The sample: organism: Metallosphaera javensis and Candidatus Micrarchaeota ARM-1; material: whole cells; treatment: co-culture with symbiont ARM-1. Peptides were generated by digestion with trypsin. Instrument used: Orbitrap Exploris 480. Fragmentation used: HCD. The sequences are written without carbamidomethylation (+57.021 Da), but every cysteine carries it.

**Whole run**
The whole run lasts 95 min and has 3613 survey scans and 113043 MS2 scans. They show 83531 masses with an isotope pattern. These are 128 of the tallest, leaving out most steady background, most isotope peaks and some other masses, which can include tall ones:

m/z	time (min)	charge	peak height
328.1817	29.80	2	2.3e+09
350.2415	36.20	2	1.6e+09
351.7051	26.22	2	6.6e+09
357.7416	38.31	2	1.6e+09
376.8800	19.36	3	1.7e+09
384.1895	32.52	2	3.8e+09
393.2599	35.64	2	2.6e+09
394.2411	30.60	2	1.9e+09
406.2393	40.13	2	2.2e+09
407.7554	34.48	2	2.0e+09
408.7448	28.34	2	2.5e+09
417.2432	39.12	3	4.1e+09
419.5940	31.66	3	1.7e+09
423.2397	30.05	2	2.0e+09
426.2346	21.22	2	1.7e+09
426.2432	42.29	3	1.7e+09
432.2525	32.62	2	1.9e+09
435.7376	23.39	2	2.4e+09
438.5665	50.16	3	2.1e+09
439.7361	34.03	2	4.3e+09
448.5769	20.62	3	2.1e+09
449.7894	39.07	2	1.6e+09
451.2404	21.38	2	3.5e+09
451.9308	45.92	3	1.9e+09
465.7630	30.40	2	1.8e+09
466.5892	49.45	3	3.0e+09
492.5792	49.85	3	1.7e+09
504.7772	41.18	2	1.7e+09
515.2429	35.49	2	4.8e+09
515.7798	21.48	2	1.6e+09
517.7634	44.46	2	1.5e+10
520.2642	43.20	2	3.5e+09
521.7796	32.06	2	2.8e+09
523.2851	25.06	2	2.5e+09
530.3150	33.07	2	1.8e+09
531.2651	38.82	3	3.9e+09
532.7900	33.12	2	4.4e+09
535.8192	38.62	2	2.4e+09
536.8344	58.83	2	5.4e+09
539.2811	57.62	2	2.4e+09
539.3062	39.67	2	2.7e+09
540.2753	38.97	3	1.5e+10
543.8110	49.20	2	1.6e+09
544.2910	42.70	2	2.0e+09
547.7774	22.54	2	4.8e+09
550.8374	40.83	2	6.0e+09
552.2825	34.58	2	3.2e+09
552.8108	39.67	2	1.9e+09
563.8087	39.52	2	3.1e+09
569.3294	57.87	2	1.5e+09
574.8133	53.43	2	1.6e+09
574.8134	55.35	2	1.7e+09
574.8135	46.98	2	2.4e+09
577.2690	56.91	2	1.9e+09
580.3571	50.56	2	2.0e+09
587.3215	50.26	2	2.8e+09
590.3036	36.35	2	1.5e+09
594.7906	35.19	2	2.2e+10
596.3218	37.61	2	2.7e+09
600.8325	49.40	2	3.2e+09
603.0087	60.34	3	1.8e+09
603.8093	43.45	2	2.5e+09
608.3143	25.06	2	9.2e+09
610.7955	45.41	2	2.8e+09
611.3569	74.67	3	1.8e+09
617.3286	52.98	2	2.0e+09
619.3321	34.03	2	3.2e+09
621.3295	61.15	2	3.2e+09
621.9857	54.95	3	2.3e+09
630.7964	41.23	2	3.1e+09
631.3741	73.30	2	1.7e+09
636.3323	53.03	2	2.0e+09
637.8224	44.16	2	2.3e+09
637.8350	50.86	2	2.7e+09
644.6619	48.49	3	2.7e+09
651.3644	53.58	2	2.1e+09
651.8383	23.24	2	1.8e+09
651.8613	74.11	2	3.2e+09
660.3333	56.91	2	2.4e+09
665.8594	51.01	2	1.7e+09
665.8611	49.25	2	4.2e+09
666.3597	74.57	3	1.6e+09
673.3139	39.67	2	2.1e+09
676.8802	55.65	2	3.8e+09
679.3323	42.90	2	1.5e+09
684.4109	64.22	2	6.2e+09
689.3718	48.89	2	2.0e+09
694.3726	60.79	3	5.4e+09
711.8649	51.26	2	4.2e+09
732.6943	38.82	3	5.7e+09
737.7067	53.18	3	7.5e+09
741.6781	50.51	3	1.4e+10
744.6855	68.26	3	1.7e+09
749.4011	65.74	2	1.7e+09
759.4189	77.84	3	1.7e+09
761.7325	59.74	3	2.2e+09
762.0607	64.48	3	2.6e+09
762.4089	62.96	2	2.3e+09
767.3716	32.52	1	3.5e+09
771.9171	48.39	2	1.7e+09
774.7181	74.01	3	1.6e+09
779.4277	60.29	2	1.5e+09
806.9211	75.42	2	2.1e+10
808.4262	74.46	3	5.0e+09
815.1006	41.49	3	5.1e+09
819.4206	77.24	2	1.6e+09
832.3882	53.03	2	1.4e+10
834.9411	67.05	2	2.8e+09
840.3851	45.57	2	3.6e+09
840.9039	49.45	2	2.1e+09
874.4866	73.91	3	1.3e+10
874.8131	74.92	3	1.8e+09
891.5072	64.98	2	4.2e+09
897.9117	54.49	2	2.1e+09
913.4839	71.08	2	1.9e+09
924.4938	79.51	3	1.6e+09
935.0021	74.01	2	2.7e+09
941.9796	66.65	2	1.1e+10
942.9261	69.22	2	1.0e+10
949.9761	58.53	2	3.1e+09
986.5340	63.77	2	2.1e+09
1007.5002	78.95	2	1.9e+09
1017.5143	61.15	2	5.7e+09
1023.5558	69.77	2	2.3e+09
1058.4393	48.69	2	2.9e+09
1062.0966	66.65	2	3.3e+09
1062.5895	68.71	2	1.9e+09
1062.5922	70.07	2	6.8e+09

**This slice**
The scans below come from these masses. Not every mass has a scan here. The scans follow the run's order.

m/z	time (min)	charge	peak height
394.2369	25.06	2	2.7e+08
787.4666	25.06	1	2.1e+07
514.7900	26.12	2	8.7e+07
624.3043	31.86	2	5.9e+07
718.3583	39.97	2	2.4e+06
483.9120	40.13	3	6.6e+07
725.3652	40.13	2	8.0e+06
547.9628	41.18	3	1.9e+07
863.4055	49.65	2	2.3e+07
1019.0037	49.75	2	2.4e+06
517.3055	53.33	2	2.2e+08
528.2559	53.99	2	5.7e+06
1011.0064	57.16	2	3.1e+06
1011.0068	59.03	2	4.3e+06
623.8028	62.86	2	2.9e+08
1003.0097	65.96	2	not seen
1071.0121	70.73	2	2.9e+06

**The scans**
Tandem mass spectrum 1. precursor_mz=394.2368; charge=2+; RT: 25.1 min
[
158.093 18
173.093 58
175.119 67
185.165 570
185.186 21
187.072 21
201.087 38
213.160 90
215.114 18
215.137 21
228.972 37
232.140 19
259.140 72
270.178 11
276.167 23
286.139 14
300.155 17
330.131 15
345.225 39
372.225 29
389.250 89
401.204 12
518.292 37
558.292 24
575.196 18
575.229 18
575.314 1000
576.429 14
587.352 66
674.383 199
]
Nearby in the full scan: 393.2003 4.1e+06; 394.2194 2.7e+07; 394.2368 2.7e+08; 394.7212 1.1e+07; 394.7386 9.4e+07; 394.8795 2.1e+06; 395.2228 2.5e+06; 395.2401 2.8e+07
Peak labels:
mz,ion
575.314,y5
185.165,a2
674.383,y6
213.160,b2
389.250,y3
259.140,y2-NH3
175.119,y1
518.292,y4
372.225,y3-NH3
558.292,y5-NH3
276.167,y2
187.072,int. GE
215.137,int. IT
158.093,y1-NH3
300.155,int. GEI
286.139,int. VGE
401.204,int. GEIT
270.178,b3
Rank 1: LVGEITR (highly likely)

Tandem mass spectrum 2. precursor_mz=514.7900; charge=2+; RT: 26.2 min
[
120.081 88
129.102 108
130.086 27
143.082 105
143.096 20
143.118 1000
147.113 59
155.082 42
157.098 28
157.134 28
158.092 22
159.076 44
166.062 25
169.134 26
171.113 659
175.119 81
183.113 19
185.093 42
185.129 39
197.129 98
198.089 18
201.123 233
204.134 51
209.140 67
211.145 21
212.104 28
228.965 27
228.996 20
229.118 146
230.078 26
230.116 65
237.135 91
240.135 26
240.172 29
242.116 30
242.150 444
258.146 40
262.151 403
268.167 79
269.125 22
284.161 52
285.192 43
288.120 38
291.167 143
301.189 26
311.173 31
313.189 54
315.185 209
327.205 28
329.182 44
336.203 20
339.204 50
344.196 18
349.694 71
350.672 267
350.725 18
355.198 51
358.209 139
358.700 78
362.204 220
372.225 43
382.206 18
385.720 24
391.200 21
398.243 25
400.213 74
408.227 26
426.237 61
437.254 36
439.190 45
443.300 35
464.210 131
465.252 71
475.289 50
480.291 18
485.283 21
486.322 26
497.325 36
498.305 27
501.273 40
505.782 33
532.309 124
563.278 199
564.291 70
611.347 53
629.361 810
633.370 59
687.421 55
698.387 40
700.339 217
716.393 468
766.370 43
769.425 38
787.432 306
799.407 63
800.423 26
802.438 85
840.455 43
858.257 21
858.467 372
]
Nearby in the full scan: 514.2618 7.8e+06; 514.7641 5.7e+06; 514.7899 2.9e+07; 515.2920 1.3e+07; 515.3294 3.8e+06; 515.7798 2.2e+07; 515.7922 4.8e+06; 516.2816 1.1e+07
Peak labels:
mz,ion
143.118,a2
629.361,y7
171.113,b2
716.393,y8
242.150,b3
858.467,y10
787.432,y9
362.204,y4
315.185,y7²⁺
291.167,y3
532.309,y6
129.102,y1-H2O
143.082,int. AA
268.167,int. PGI
358.700,y8²⁺
349.694,y8-H2O²⁺
426.237,int. PGIAS
147.113,y1
313.189,b4
611.347,y7-H2O
355.198,int. SPGI
204.134,y2
339.204,int. PGIA
475.289,y5
329.182,int. GIAS
159.076,int. AS
285.192,a4
840.455,y10-H2O
185.093,int. SP
155.082,int. PG
258.146,y6-NH3²⁺
698.387,y8-H2O
185.129,int. LA
769.425,y9-H2O
505.782,precursor-H2O²⁺
242.116,int. SPG
157.098,int. SP-CO
157.134,int. LA-CO
130.086,y1-NH3
344.196,y4-H2O
382.206,b5-H2O
Rank 1: GLAASPGIASGK (almost certain)

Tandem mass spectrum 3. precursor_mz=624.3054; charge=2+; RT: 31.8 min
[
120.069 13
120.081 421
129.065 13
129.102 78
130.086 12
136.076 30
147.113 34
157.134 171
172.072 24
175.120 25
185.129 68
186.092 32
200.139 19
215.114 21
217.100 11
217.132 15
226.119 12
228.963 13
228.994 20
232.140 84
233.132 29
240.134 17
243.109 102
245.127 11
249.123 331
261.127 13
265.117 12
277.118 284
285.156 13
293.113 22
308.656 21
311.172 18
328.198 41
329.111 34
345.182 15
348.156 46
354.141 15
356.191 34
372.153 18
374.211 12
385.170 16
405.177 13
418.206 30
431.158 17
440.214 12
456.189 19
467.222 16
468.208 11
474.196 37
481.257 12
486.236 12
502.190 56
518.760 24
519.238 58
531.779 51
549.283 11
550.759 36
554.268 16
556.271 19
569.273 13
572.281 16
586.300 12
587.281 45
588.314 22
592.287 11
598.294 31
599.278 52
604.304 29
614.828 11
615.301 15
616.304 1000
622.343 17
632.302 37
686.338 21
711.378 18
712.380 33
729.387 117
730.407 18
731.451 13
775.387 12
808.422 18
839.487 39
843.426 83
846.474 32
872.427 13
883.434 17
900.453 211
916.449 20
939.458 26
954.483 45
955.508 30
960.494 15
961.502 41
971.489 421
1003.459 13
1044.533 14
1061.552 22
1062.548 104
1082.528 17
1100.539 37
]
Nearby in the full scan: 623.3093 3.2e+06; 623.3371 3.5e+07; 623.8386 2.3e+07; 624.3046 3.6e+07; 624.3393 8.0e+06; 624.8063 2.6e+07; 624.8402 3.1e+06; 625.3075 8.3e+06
Peak labels:
mz,ion
616.304,y6
120.081,imm. F
971.489,y10
249.123,a2
277.118,b2
900.453,y9
729.387,y7
243.109,int. AGN
232.140,y2
843.426,y8
502.190,b5-NH3
599.278,y6-NH3
348.156,b3
632.302,b6
1100.539,y11
356.191,y7-H2O²⁺
598.294,y6-H2O
418.206,y4
604.304,a6
175.120,y1
172.072,int. GN
308.656,y6²⁺
215.114,y2-NH3
711.378,y7-H2O
372.153,int. EAGN
1082.528,y11-H2O
883.434,y9-NH3
385.170,int. PTGE
615.301,precursor-H2O²⁺
405.177,b4
129.065,int. AG
285.156,int. GNI
Rank 1: FEAGNIPTGEGR (almost certain)

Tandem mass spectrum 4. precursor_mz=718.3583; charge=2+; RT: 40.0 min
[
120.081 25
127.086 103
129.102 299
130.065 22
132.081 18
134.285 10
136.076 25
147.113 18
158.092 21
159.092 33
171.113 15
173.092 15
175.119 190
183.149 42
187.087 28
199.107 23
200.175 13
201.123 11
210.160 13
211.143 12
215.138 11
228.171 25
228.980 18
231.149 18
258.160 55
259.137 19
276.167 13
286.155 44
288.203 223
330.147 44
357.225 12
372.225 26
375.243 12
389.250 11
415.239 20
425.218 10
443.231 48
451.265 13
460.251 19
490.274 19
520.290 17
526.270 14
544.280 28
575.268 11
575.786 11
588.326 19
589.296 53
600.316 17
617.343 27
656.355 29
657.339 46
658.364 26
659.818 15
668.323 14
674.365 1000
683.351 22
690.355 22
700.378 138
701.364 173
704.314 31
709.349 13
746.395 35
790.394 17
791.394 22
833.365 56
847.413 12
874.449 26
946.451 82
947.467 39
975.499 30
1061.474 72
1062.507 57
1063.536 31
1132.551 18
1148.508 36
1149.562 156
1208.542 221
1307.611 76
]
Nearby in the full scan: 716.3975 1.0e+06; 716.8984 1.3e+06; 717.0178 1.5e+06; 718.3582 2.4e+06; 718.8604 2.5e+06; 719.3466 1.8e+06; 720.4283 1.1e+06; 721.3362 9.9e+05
Peak labels:
mz,ion
288.203,y2
1208.542,y10
175.119,y1
946.451,y8
1307.611,y11
1061.474,y9
833.365,y7
589.296,y5
1148.508,b10
704.314,y6
120.081,imm. F
228.171,b2
158.092,y1-NH3
460.251,y4
709.349,precursor-H2O²⁺
200.175,a2
210.160,b2-H2O
357.225,b3-H2O
211.143,b2-NH3
847.413,b7
375.243,b3
Rank 1: KVFDLEDEGDIR (almost certain)

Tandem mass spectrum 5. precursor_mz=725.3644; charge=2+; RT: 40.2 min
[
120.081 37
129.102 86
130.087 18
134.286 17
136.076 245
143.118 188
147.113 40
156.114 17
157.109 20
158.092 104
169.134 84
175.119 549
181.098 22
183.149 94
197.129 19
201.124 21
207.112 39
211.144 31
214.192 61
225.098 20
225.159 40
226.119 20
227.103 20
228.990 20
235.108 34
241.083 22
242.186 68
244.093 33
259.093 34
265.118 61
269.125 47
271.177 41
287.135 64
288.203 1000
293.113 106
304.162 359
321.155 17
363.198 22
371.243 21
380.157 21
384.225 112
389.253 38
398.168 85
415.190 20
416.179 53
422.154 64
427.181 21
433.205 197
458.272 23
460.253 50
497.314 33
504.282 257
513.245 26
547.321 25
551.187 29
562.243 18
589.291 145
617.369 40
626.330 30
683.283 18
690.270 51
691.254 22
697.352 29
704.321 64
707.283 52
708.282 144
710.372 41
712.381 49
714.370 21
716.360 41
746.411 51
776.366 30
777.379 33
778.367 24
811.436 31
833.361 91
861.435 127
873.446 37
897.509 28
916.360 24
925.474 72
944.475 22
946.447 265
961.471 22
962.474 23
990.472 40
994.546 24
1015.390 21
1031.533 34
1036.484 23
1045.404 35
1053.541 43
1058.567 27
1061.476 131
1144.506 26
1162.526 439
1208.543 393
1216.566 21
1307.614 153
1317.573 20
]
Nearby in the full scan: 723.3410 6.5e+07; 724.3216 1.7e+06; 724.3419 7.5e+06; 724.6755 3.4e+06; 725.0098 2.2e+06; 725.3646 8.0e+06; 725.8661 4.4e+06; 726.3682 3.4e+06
Compared with scan 4, the neutral mass is about 14.01 Da heavier. Recurring here: scan 4's y4, y5, y6, y7, y8, y9, y10 and y11. Shifted by that mass: scan 4's b2 to 242.186, b3 to 389.253, b7 to 861.435, b10 to 1162.526.
Peak labels:
mz,ion
288.203,y2
175.119,y1
1162.526,b10
1208.543,y10
946.447,y8
504.282,b4
1307.614,y11
589.291,y5
1061.476,y9
861.435,b7
158.092,y1-NH3
833.361,y7
242.186,b2
704.321,y6
214.192,a2
746.411,b6
460.253,y4
716.360,precursor-H2O²⁺
271.177,y2-NH3
225.159,b2-NH3
617.369,b5
990.472,b8
389.253,b3
120.081,imm. F
1144.506,b10-H2O
371.243,b3-H2O
157.109,y1-H2O
Rank 1: K[+14.0157]VFDLEDEGDIR (highly likely)

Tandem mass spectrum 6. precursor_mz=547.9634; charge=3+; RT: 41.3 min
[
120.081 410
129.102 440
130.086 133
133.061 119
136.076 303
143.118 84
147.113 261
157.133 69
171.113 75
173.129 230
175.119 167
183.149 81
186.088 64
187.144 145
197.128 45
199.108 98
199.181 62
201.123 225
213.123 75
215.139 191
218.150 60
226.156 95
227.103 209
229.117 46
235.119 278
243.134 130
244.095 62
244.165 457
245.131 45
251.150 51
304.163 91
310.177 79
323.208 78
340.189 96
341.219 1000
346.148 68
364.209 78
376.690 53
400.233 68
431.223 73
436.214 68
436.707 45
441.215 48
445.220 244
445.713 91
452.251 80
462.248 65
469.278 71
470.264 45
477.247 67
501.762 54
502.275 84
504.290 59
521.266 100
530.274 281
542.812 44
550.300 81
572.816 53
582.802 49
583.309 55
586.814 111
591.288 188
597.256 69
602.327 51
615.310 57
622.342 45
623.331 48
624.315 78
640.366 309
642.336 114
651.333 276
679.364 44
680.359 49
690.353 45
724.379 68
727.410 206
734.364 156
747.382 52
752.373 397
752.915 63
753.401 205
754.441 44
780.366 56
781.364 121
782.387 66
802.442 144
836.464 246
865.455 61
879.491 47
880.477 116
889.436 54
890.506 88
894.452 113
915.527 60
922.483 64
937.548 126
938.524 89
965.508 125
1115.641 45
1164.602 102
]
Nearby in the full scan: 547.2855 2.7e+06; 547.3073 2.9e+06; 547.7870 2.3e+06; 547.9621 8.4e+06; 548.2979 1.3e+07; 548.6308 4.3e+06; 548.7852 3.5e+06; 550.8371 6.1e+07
Peak labels:
mz,ion
341.219,y3
244.165,y2
129.102,y1-H2O
120.081,imm. F
752.373,b6
640.366,y6
530.274,b9²⁺
235.119,b2
651.333,b11²⁺
147.113,y1
445.220,b7²⁺
227.103,int. PE
215.139,int. EL-CO
734.364,b6-H2O
130.086,y1-NH3
243.134,int. EL
642.336,b11-H2O²⁺
586.814,b10²⁺
521.266,b9-H2O²⁺
199.108,int. PE-CO
340.189,int. PEL
226.156,y2-H2O
890.506,y8
502.275,y13³⁺
452.251,y4-H2O
624.315,b5
323.208,y3-H2O
171.113,y3²⁺
436.214,b7-H2O²⁺
724.379,a6
346.148,b3-H2O
477.247,b4
752.915,y13²⁺
615.310,int. PELFQ
889.436,b7
501.762,b8²⁺
376.690,b6²⁺
251.150,int. HL
470.264,y4
436.707,b7-NH3²⁺
Rank 1: HPELFQHLGIEPPK (almost certain)

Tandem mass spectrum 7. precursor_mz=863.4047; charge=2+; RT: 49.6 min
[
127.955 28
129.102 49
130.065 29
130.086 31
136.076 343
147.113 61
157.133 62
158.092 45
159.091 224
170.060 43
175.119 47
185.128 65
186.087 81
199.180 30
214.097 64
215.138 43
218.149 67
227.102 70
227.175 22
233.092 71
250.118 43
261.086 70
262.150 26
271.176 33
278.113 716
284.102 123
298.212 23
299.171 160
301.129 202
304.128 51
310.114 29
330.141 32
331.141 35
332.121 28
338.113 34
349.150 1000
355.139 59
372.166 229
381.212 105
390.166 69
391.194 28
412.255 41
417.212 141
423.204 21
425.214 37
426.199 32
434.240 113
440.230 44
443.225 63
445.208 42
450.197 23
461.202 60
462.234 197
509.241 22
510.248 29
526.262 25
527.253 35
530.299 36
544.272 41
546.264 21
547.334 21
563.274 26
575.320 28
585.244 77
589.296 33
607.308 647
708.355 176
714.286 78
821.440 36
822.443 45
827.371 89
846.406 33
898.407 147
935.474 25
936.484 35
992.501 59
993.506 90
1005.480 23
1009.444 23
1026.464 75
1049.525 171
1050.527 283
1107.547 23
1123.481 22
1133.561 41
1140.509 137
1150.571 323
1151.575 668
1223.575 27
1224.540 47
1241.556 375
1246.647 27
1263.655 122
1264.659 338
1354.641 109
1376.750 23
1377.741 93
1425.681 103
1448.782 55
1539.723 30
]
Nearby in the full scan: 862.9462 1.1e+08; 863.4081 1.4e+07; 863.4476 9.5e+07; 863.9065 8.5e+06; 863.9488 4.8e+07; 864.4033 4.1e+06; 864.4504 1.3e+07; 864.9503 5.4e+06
Peak labels:
mz,ion
1241.556,y10
136.076,imm. Y
372.166,b3
159.091,imm. W
301.129,b2
299.171,int. NAI
898.407,y7
1140.509,y9
284.102,b2-NH3
1354.641,y11
1425.681,y12
827.371,y6
714.286,y5
585.244,y4
1026.464,y8
355.139,b3-NH3
1224.540,y10-NH3
175.119,y1
158.092,y1-NH3
425.214,y3
1539.723,y13
262.150,y2
1009.444,y8-NH3
1123.481,y9-NH3
Rank 1: WNAITNQALECYSR (almost certain)
Probably mixed in: YNALITGGNITPEYAK/2 at m/z 862.95, with y1 147.113, y2 218.149, b2 278.113, b3 349.150, y3 381.212, b4 462.234, b5 575.320, y5 607.308, y6 708.355, y7 821.440, y9 992.501, y10 1049.525, y11 1150.571, y12 1263.655

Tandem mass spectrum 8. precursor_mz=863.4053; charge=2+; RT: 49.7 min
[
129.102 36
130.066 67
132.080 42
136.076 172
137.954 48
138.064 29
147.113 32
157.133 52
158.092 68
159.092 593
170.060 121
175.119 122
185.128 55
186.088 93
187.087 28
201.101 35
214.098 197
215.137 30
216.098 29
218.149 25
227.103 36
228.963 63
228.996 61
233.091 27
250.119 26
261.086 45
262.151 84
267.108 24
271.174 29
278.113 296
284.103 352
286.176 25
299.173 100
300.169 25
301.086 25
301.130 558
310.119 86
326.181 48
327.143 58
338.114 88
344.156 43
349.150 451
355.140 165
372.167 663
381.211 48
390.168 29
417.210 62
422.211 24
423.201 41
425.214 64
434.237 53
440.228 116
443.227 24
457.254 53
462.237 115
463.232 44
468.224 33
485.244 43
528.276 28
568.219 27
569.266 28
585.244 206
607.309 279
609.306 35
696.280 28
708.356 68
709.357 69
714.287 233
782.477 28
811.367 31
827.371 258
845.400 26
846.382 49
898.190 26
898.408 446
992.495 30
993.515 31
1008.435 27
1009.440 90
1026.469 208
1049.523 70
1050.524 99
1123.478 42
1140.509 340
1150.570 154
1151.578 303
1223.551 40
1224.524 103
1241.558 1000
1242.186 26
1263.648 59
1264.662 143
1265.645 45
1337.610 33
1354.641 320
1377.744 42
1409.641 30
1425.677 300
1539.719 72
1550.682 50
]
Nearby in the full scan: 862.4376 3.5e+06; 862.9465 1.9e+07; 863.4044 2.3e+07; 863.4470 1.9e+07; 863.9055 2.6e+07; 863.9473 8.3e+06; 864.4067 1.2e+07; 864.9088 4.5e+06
The same precursor as scan 7 and at about the same time. The peaks in common include that scan's y6, y7, y8, y9, y10, y11, y12 and y13.
Peak labels:
mz,ion
1241.558,y10
372.167,b3
159.092,imm. W
301.130,b2
898.408,y7
284.103,b2-NH3
1140.509,y9
1354.641,y11
1425.677,y12
827.371,y6
714.287,y5
1026.469,y8
585.244,y4
136.076,imm. Y
355.140,b3-NH3
175.119,y1
1224.524,y10-NH3
299.173,int. NAI
186.088,int. NA
1009.440,y8-NH3
262.151,y2
1539.719,y13
158.092,y1-NH3
425.214,y3
185.128,int. AI
157.133,int. AI-CO
344.156,int. TNQ
1123.478,y9-NH3
1223.551,y10-H2O
1337.610,y11-NH3
468.224,b4-NH3
811.367,b7-NH3
215.137,int. IT
216.098,int. TN
696.280,y5-H2O
569.266,b5-NH3
568.219,y4-NH3
286.176,int. AIT
Rank 1: WNAITNQALECYSR (almost certain)
Probably mixed in: YNALITGGNITPEYAK/2 at m/z 862.95, with y1 147.113, y2 218.149, b2 278.113, b3 349.150, y3 381.211, b4 462.237, y5 607.309, y6 708.356, y10 1049.523, y11 1150.570

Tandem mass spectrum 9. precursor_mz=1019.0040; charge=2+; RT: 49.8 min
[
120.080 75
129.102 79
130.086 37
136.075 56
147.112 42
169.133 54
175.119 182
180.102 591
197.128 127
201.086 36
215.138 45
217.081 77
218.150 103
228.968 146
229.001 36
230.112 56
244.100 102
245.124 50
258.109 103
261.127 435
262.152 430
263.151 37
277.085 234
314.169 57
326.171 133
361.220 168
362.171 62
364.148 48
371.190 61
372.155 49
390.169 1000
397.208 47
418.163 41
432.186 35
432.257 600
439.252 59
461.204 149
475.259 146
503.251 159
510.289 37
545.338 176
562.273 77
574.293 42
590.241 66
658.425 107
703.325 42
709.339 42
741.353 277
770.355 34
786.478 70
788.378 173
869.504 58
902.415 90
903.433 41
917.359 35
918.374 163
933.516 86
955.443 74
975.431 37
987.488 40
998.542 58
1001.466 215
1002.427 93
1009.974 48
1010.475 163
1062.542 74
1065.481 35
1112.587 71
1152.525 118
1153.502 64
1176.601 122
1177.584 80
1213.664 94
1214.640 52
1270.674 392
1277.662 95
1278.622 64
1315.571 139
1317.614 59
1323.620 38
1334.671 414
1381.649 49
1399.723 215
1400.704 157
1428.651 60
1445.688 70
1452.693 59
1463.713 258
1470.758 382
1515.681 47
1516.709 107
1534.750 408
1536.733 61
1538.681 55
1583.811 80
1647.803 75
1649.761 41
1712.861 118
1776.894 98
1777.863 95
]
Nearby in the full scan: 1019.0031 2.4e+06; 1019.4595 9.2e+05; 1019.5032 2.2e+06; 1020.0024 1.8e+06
Peak labels:
mz,ion
390.169,b3
432.257,y4
261.127,b2
262.152,y2
1334.671,y12
1534.750,y14
1270.674,y12-CH4SO
1470.758,y14-CH4SO
1463.713,y13
277.085,int. M[+15.9949]E
1399.723,y13-CH4SO
175.119,y1
545.338,y5
361.220,y3
1010.475,precursor-NH3²⁺
503.251,b4
461.204,int. M[+15.9949]EIA
475.259,a4
326.171,b3-CH4SO
197.128,b2-CH4SO
1176.601,y10
658.425,y6
258.109,int. AEG
1776.894,y16
1277.662,y11
933.516,y8
786.478,y7
1445.688,y13-H2O
362.171,a3
371.190,int. IAEG
439.252,b4-CH4SO
314.169,int. EIA
245.124,y2-NH3
372.155,b3-H2O
574.293,b5
703.325,b6
510.289,b5-CH4SO
975.431,b9
201.086,int. AE
Rank 1: IM[+15.9949]EIAEGTNEM[+15.9949]QLIAVSR (almost certain)

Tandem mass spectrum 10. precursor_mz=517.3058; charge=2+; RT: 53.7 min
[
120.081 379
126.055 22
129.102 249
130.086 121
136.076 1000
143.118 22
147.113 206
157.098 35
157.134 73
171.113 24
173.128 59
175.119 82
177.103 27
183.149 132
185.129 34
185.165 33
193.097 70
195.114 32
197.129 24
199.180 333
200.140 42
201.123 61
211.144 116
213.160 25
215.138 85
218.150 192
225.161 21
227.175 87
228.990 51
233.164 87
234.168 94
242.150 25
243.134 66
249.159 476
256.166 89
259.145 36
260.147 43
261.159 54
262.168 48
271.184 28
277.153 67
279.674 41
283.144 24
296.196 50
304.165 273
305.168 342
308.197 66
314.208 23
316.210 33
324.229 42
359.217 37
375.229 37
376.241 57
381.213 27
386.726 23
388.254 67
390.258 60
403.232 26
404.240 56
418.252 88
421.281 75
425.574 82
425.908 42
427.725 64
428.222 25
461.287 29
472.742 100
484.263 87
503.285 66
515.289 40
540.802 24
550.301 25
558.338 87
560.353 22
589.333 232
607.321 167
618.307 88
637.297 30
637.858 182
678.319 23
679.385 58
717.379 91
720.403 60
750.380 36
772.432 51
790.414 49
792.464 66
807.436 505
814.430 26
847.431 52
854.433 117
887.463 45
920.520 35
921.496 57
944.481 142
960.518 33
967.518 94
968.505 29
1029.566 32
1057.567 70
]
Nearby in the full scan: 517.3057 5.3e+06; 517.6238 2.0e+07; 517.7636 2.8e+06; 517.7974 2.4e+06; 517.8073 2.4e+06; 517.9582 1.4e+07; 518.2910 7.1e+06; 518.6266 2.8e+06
Peak labels:
mz,ion
807.436,y7
120.081,imm. F
199.180,a2
304.165,y2
607.321,y5
227.175,b2
175.119,y1
720.403,y6
296.196,b3-H2O
790.414,y7-NH3
920.520,y8
403.232,y3
550.301,y4
314.208,b3
Rank 1: LISIGFVER (almost certain)

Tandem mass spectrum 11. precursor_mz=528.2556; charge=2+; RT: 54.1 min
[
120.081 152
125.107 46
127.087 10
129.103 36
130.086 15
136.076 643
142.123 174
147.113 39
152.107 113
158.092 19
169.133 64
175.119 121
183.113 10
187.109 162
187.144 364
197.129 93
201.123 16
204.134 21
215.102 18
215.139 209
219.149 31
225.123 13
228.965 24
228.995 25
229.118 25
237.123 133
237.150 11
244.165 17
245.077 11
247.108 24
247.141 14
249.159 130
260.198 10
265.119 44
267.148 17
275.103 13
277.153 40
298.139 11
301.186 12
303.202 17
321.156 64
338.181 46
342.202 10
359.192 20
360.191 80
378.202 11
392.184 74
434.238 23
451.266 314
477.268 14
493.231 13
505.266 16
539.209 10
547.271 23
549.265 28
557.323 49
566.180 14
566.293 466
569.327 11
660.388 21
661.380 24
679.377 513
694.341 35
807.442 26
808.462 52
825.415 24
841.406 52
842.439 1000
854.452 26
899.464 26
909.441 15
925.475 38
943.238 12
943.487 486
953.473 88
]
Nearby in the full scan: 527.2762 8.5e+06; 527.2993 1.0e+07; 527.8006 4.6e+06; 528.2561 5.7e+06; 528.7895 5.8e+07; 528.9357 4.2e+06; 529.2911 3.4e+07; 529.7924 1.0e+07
Peak labels:
mz,ion
187.109,a2
120.081,imm. F
841.406,y7
147.113,y1
129.103,y1-H2O
694.341,y6
547.271,y5
204.134,y2
215.102,b2
303.202,y3
130.086,y1-NH3
Rank 1: DVFFDEVGK (highly likely)
Probably mixed in: LTYLDLYR/2 at m/z 528.79, with y1 175.119, b2 215.139, y2 338.181, b3 378.202, y3 451.266, y4 566.293, y5 679.377, y6 842.439, y7 943.487

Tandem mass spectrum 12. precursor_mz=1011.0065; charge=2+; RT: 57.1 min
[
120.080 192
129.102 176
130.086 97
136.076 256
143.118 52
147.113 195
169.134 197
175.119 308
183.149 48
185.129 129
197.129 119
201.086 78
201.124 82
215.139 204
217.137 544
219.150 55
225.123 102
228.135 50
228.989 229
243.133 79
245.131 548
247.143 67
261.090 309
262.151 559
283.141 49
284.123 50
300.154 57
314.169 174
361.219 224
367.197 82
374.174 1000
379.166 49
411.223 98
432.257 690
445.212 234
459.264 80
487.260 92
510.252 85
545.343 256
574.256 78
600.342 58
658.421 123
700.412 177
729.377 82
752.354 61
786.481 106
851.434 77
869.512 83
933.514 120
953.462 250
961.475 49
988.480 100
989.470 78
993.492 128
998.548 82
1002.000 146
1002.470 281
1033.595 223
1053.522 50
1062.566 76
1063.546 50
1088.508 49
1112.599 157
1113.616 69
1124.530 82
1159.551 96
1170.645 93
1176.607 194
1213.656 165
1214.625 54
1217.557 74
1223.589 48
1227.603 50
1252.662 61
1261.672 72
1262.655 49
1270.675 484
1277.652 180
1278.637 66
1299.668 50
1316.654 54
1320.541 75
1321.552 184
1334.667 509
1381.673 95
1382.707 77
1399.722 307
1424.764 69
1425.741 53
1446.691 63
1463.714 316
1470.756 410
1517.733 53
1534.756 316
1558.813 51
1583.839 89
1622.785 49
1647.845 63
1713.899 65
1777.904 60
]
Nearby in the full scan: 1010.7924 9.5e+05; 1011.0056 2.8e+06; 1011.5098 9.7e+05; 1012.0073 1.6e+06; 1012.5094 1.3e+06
Against scan 9, this peptide measures about 16.00 Da lighter. The peaks in common include that scan's y6, y7, y8, y10, y11, y12, y13 and y14. Moved by the same mass: that scan's b2 to 245.131, b3 to 374.174, b4 to 487.260.
Peak labels:
mz,ion
374.174,b3
432.257,y4
262.151,y2
245.131,b2
217.137,a2
1334.667,y12
1270.675,y12-CH4SO
1470.756,y14-CH4SO
1534.756,y14
1463.714,y13
261.090,int. ME
175.119,y1
1399.722,y13-CH4SO
545.343,y5
445.212,int. MEIA
361.219,y3
215.139,int. EI-CO
1176.607,y10
1277.652,y11
314.169,int. EIA
1213.656,y11-CH4SO
1112.599,y10-CH4SO
1002.000,precursor-H2O²⁺
185.129,int. IA
658.421,y6
933.514,y8
786.481,y7
225.123,int. EI-H2O
487.260,b4
1583.839,y15-CH4SO
459.264,a4
243.133,int. EI
201.086,int. AE
1062.566,y9
1647.845,y15
1446.691,y13-NH3
1316.654,y12-H2O
1517.733,y14-NH3
1088.508,b10
Rank 1: IMEIAEGTNEM[+15.9949]QLIAVSR (almost certain)

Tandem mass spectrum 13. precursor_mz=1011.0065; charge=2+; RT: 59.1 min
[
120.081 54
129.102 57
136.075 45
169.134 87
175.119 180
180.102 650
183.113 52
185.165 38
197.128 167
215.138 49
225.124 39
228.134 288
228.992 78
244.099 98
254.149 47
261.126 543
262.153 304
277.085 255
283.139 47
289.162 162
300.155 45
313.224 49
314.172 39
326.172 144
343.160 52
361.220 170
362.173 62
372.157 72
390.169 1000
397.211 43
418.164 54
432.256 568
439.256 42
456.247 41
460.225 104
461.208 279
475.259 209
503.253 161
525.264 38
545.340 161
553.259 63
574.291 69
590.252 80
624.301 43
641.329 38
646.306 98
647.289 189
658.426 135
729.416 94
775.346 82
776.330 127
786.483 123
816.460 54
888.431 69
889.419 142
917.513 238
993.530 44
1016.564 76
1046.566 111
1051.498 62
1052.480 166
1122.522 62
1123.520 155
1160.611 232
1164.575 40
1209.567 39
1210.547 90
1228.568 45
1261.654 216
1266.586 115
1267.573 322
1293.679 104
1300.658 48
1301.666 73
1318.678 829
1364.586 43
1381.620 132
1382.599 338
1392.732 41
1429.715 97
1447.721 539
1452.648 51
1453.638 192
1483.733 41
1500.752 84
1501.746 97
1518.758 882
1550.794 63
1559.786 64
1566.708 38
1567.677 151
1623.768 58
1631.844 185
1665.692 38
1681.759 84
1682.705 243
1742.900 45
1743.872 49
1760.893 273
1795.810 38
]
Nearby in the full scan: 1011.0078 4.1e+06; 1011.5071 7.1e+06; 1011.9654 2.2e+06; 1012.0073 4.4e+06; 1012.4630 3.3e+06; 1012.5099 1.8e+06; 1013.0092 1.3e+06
Same precursor as scan 12, but 2 min later. A modification may sit on another residue here, which would move the fragments between the two sites. Shared peaks include that scan's y1, y2, y3, y4, y5, y6 and y7.
Peak labels:
mz,ion
390.169,b3
1518.758,y14
1318.678,y12
432.256,y4
261.126,b2
1447.721,y13
262.153,y2
461.208,int. M[+15.9949]EIA
1760.893,y16
277.085,int. M[+15.9949]E
1160.611,y10
1261.654,y11
475.259,a4
1631.844,y15
175.119,y1
361.220,y3
197.128,b2-CH4SO
503.253,b4
545.340,y5
326.172,b3-CH4SO
658.426,y6
786.483,y7
1046.566,y9
1429.715,y13-H2O
1501.746,y14-H2O+i
1500.752,y14-H2O
1301.666,y12-H2O+i
372.157,b3-H2O
574.291,b5
362.173,a3
1743.872,y16-NH3
1300.658,y12-H2O
439.256,b4-CH4SO
314.172,int. EIA
Rank 1: IM[+15.9949]EIAEGTNEMQLIAVSR (almost certain)

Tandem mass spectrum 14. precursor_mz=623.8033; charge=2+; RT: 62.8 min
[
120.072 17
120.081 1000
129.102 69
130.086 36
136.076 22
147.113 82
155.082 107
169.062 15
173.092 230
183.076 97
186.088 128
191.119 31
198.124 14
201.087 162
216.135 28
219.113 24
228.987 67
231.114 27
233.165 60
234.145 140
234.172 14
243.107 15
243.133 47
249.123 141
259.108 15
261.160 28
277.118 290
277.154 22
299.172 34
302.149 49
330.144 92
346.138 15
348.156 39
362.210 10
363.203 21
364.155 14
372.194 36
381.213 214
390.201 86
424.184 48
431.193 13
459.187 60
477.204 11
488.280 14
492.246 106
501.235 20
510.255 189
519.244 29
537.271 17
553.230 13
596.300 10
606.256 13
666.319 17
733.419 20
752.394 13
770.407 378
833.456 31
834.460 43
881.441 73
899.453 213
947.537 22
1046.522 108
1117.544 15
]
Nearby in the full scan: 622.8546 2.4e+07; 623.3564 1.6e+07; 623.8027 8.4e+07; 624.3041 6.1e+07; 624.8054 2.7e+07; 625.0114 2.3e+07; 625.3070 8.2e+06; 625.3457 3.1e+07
Peak labels:
mz,ion
120.081,imm. F
770.407,y6
277.118,int. FE
173.092,a2
381.213,y3
899.453,y7
510.255,y4
201.087,b2
249.123,int. FE-CO
234.145,y2
1046.522,y8
492.246,y4-H2O
183.076,b2-H2O
330.144,b3-H2O
390.201,int. EFI
147.113,y1
881.441,y7-H2O
129.102,y1-H2O
459.187,b4-H2O
233.165,int. FI-CO
424.184,int. FEF
243.133,int. IE
348.156,b3
372.194,int. EFI-H2O
130.086,y1-NH3
191.119,int. AF-CO
519.244,int. EFIE
216.135,y2-H2O
261.160,int. FI
219.113,int. AF
363.203,y3-H2O
537.271,int. FEFI
259.108,int. FE-H2O
752.394,y6-H2O
606.256,b5-H2O
Rank 1: EAFEFIEFSK (almost certain)

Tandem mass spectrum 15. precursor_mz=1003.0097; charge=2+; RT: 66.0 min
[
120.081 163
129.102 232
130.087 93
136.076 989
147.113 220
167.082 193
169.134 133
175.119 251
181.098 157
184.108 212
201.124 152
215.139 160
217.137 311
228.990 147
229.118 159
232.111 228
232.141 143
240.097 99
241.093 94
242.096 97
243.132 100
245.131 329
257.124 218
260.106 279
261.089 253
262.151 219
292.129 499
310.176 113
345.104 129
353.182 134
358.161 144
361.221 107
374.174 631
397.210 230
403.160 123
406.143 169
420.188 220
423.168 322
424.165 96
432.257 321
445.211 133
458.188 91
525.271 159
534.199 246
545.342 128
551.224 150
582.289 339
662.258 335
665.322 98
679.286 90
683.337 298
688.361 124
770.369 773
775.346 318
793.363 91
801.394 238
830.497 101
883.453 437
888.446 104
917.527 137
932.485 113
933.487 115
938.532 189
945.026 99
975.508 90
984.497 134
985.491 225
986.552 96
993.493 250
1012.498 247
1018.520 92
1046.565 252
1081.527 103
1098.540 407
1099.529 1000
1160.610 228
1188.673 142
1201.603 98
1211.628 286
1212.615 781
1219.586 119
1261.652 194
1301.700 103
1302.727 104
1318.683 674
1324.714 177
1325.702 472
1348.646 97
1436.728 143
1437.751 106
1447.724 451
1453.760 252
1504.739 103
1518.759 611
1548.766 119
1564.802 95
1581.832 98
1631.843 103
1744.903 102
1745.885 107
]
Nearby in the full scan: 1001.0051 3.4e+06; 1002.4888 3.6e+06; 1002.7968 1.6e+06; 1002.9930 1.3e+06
Compared with scan 12, this peptide measures about 15.99 Da lighter. Shared peaks include scan 12's b2, b3, y1, y2, y3, y4 and y5. Shifted by that mass: scan 12's y8 to 917.527, y9 to 1046.565, y10 to 1160.610, y11 to 1261.652, y12 to 1318.683.
Peak labels:
mz,ion
1318.683,y12
374.174,b3
1518.759,y14
1447.724,y13
245.131,b2
432.257,y4
217.137,a2
1046.565,y9
175.119,y1
1160.610,y10
262.151,y2
1261.652,y11
917.527,y8
445.211,int. MEIA
545.342,y5
361.221,y3
1631.843,y15
Rank 1: IMEIAEGTNEMQLIAVSR (almost certain)

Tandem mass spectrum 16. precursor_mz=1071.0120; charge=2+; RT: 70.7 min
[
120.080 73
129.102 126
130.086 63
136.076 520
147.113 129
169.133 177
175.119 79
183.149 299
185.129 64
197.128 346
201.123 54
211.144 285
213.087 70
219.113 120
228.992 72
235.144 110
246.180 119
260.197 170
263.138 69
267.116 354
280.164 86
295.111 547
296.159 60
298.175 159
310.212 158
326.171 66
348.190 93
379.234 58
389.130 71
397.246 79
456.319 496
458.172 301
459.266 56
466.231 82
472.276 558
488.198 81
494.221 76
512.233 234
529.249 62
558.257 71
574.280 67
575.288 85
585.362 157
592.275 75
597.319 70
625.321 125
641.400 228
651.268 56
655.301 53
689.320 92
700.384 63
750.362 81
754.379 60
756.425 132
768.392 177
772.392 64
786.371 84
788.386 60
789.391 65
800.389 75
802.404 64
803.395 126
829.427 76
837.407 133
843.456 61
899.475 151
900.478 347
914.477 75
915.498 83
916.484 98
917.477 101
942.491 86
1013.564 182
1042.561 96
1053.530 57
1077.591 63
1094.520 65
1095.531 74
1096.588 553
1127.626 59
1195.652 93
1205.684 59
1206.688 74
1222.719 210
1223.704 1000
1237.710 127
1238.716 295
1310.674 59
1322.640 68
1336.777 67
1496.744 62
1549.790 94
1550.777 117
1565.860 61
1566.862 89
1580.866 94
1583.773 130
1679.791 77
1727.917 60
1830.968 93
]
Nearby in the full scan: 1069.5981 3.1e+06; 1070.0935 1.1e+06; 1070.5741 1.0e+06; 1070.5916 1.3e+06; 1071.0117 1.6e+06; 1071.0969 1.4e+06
Peak labels:
mz,ion
472.276,y4
1096.588,y10
295.111,b2
136.076,imm. Y
267.116,a2
458.172,b3
512.233,int. PGIED
260.197,y2
585.362,y5
1583.773,y15
147.113,y1
129.102,y1-H2O
625.321,int. PGIEDI
1195.652,y11
829.427,y7
389.130,int. SGED
326.171,int. DIP
130.086,y1-NH3
700.384,y6
1496.744,y14
1310.674,y12
Rank 1: YMYVSGEDVPGIEDIPDIK via the M+1 peak (almost certain)

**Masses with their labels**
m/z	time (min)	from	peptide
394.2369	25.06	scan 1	LVGEITR
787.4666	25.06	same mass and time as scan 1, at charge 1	LVGEITR
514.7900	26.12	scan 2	GLAASPGIASGK
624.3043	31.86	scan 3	FEAGNIPTGEGR
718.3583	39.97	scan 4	KVFDLEDEGDIR
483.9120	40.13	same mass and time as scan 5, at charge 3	K[+14.0157]VFDLEDEGDIR
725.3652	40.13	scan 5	K[+14.0157]VFDLEDEGDIR
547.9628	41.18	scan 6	HPELFQHLGIEPPK
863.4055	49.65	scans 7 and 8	WNAITNQALECYSR
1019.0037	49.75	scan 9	IM[+15.9949]EIAEGTNEM[+15.9949]QLIAVSR
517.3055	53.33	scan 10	LISIGFVER
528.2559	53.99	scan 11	DVFFDEVGK
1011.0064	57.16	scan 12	IMEIAEGTNEM[+15.9949]QLIAVSR
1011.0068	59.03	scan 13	IM[+15.9949]EIAEGTNEMQLIAVSR
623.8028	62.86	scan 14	EAFEFIEFSK
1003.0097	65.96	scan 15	IMEIAEGTNEMQLIAVSR
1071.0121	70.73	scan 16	YMYVSGEDVPGIEDIPDIK via the M+1 peak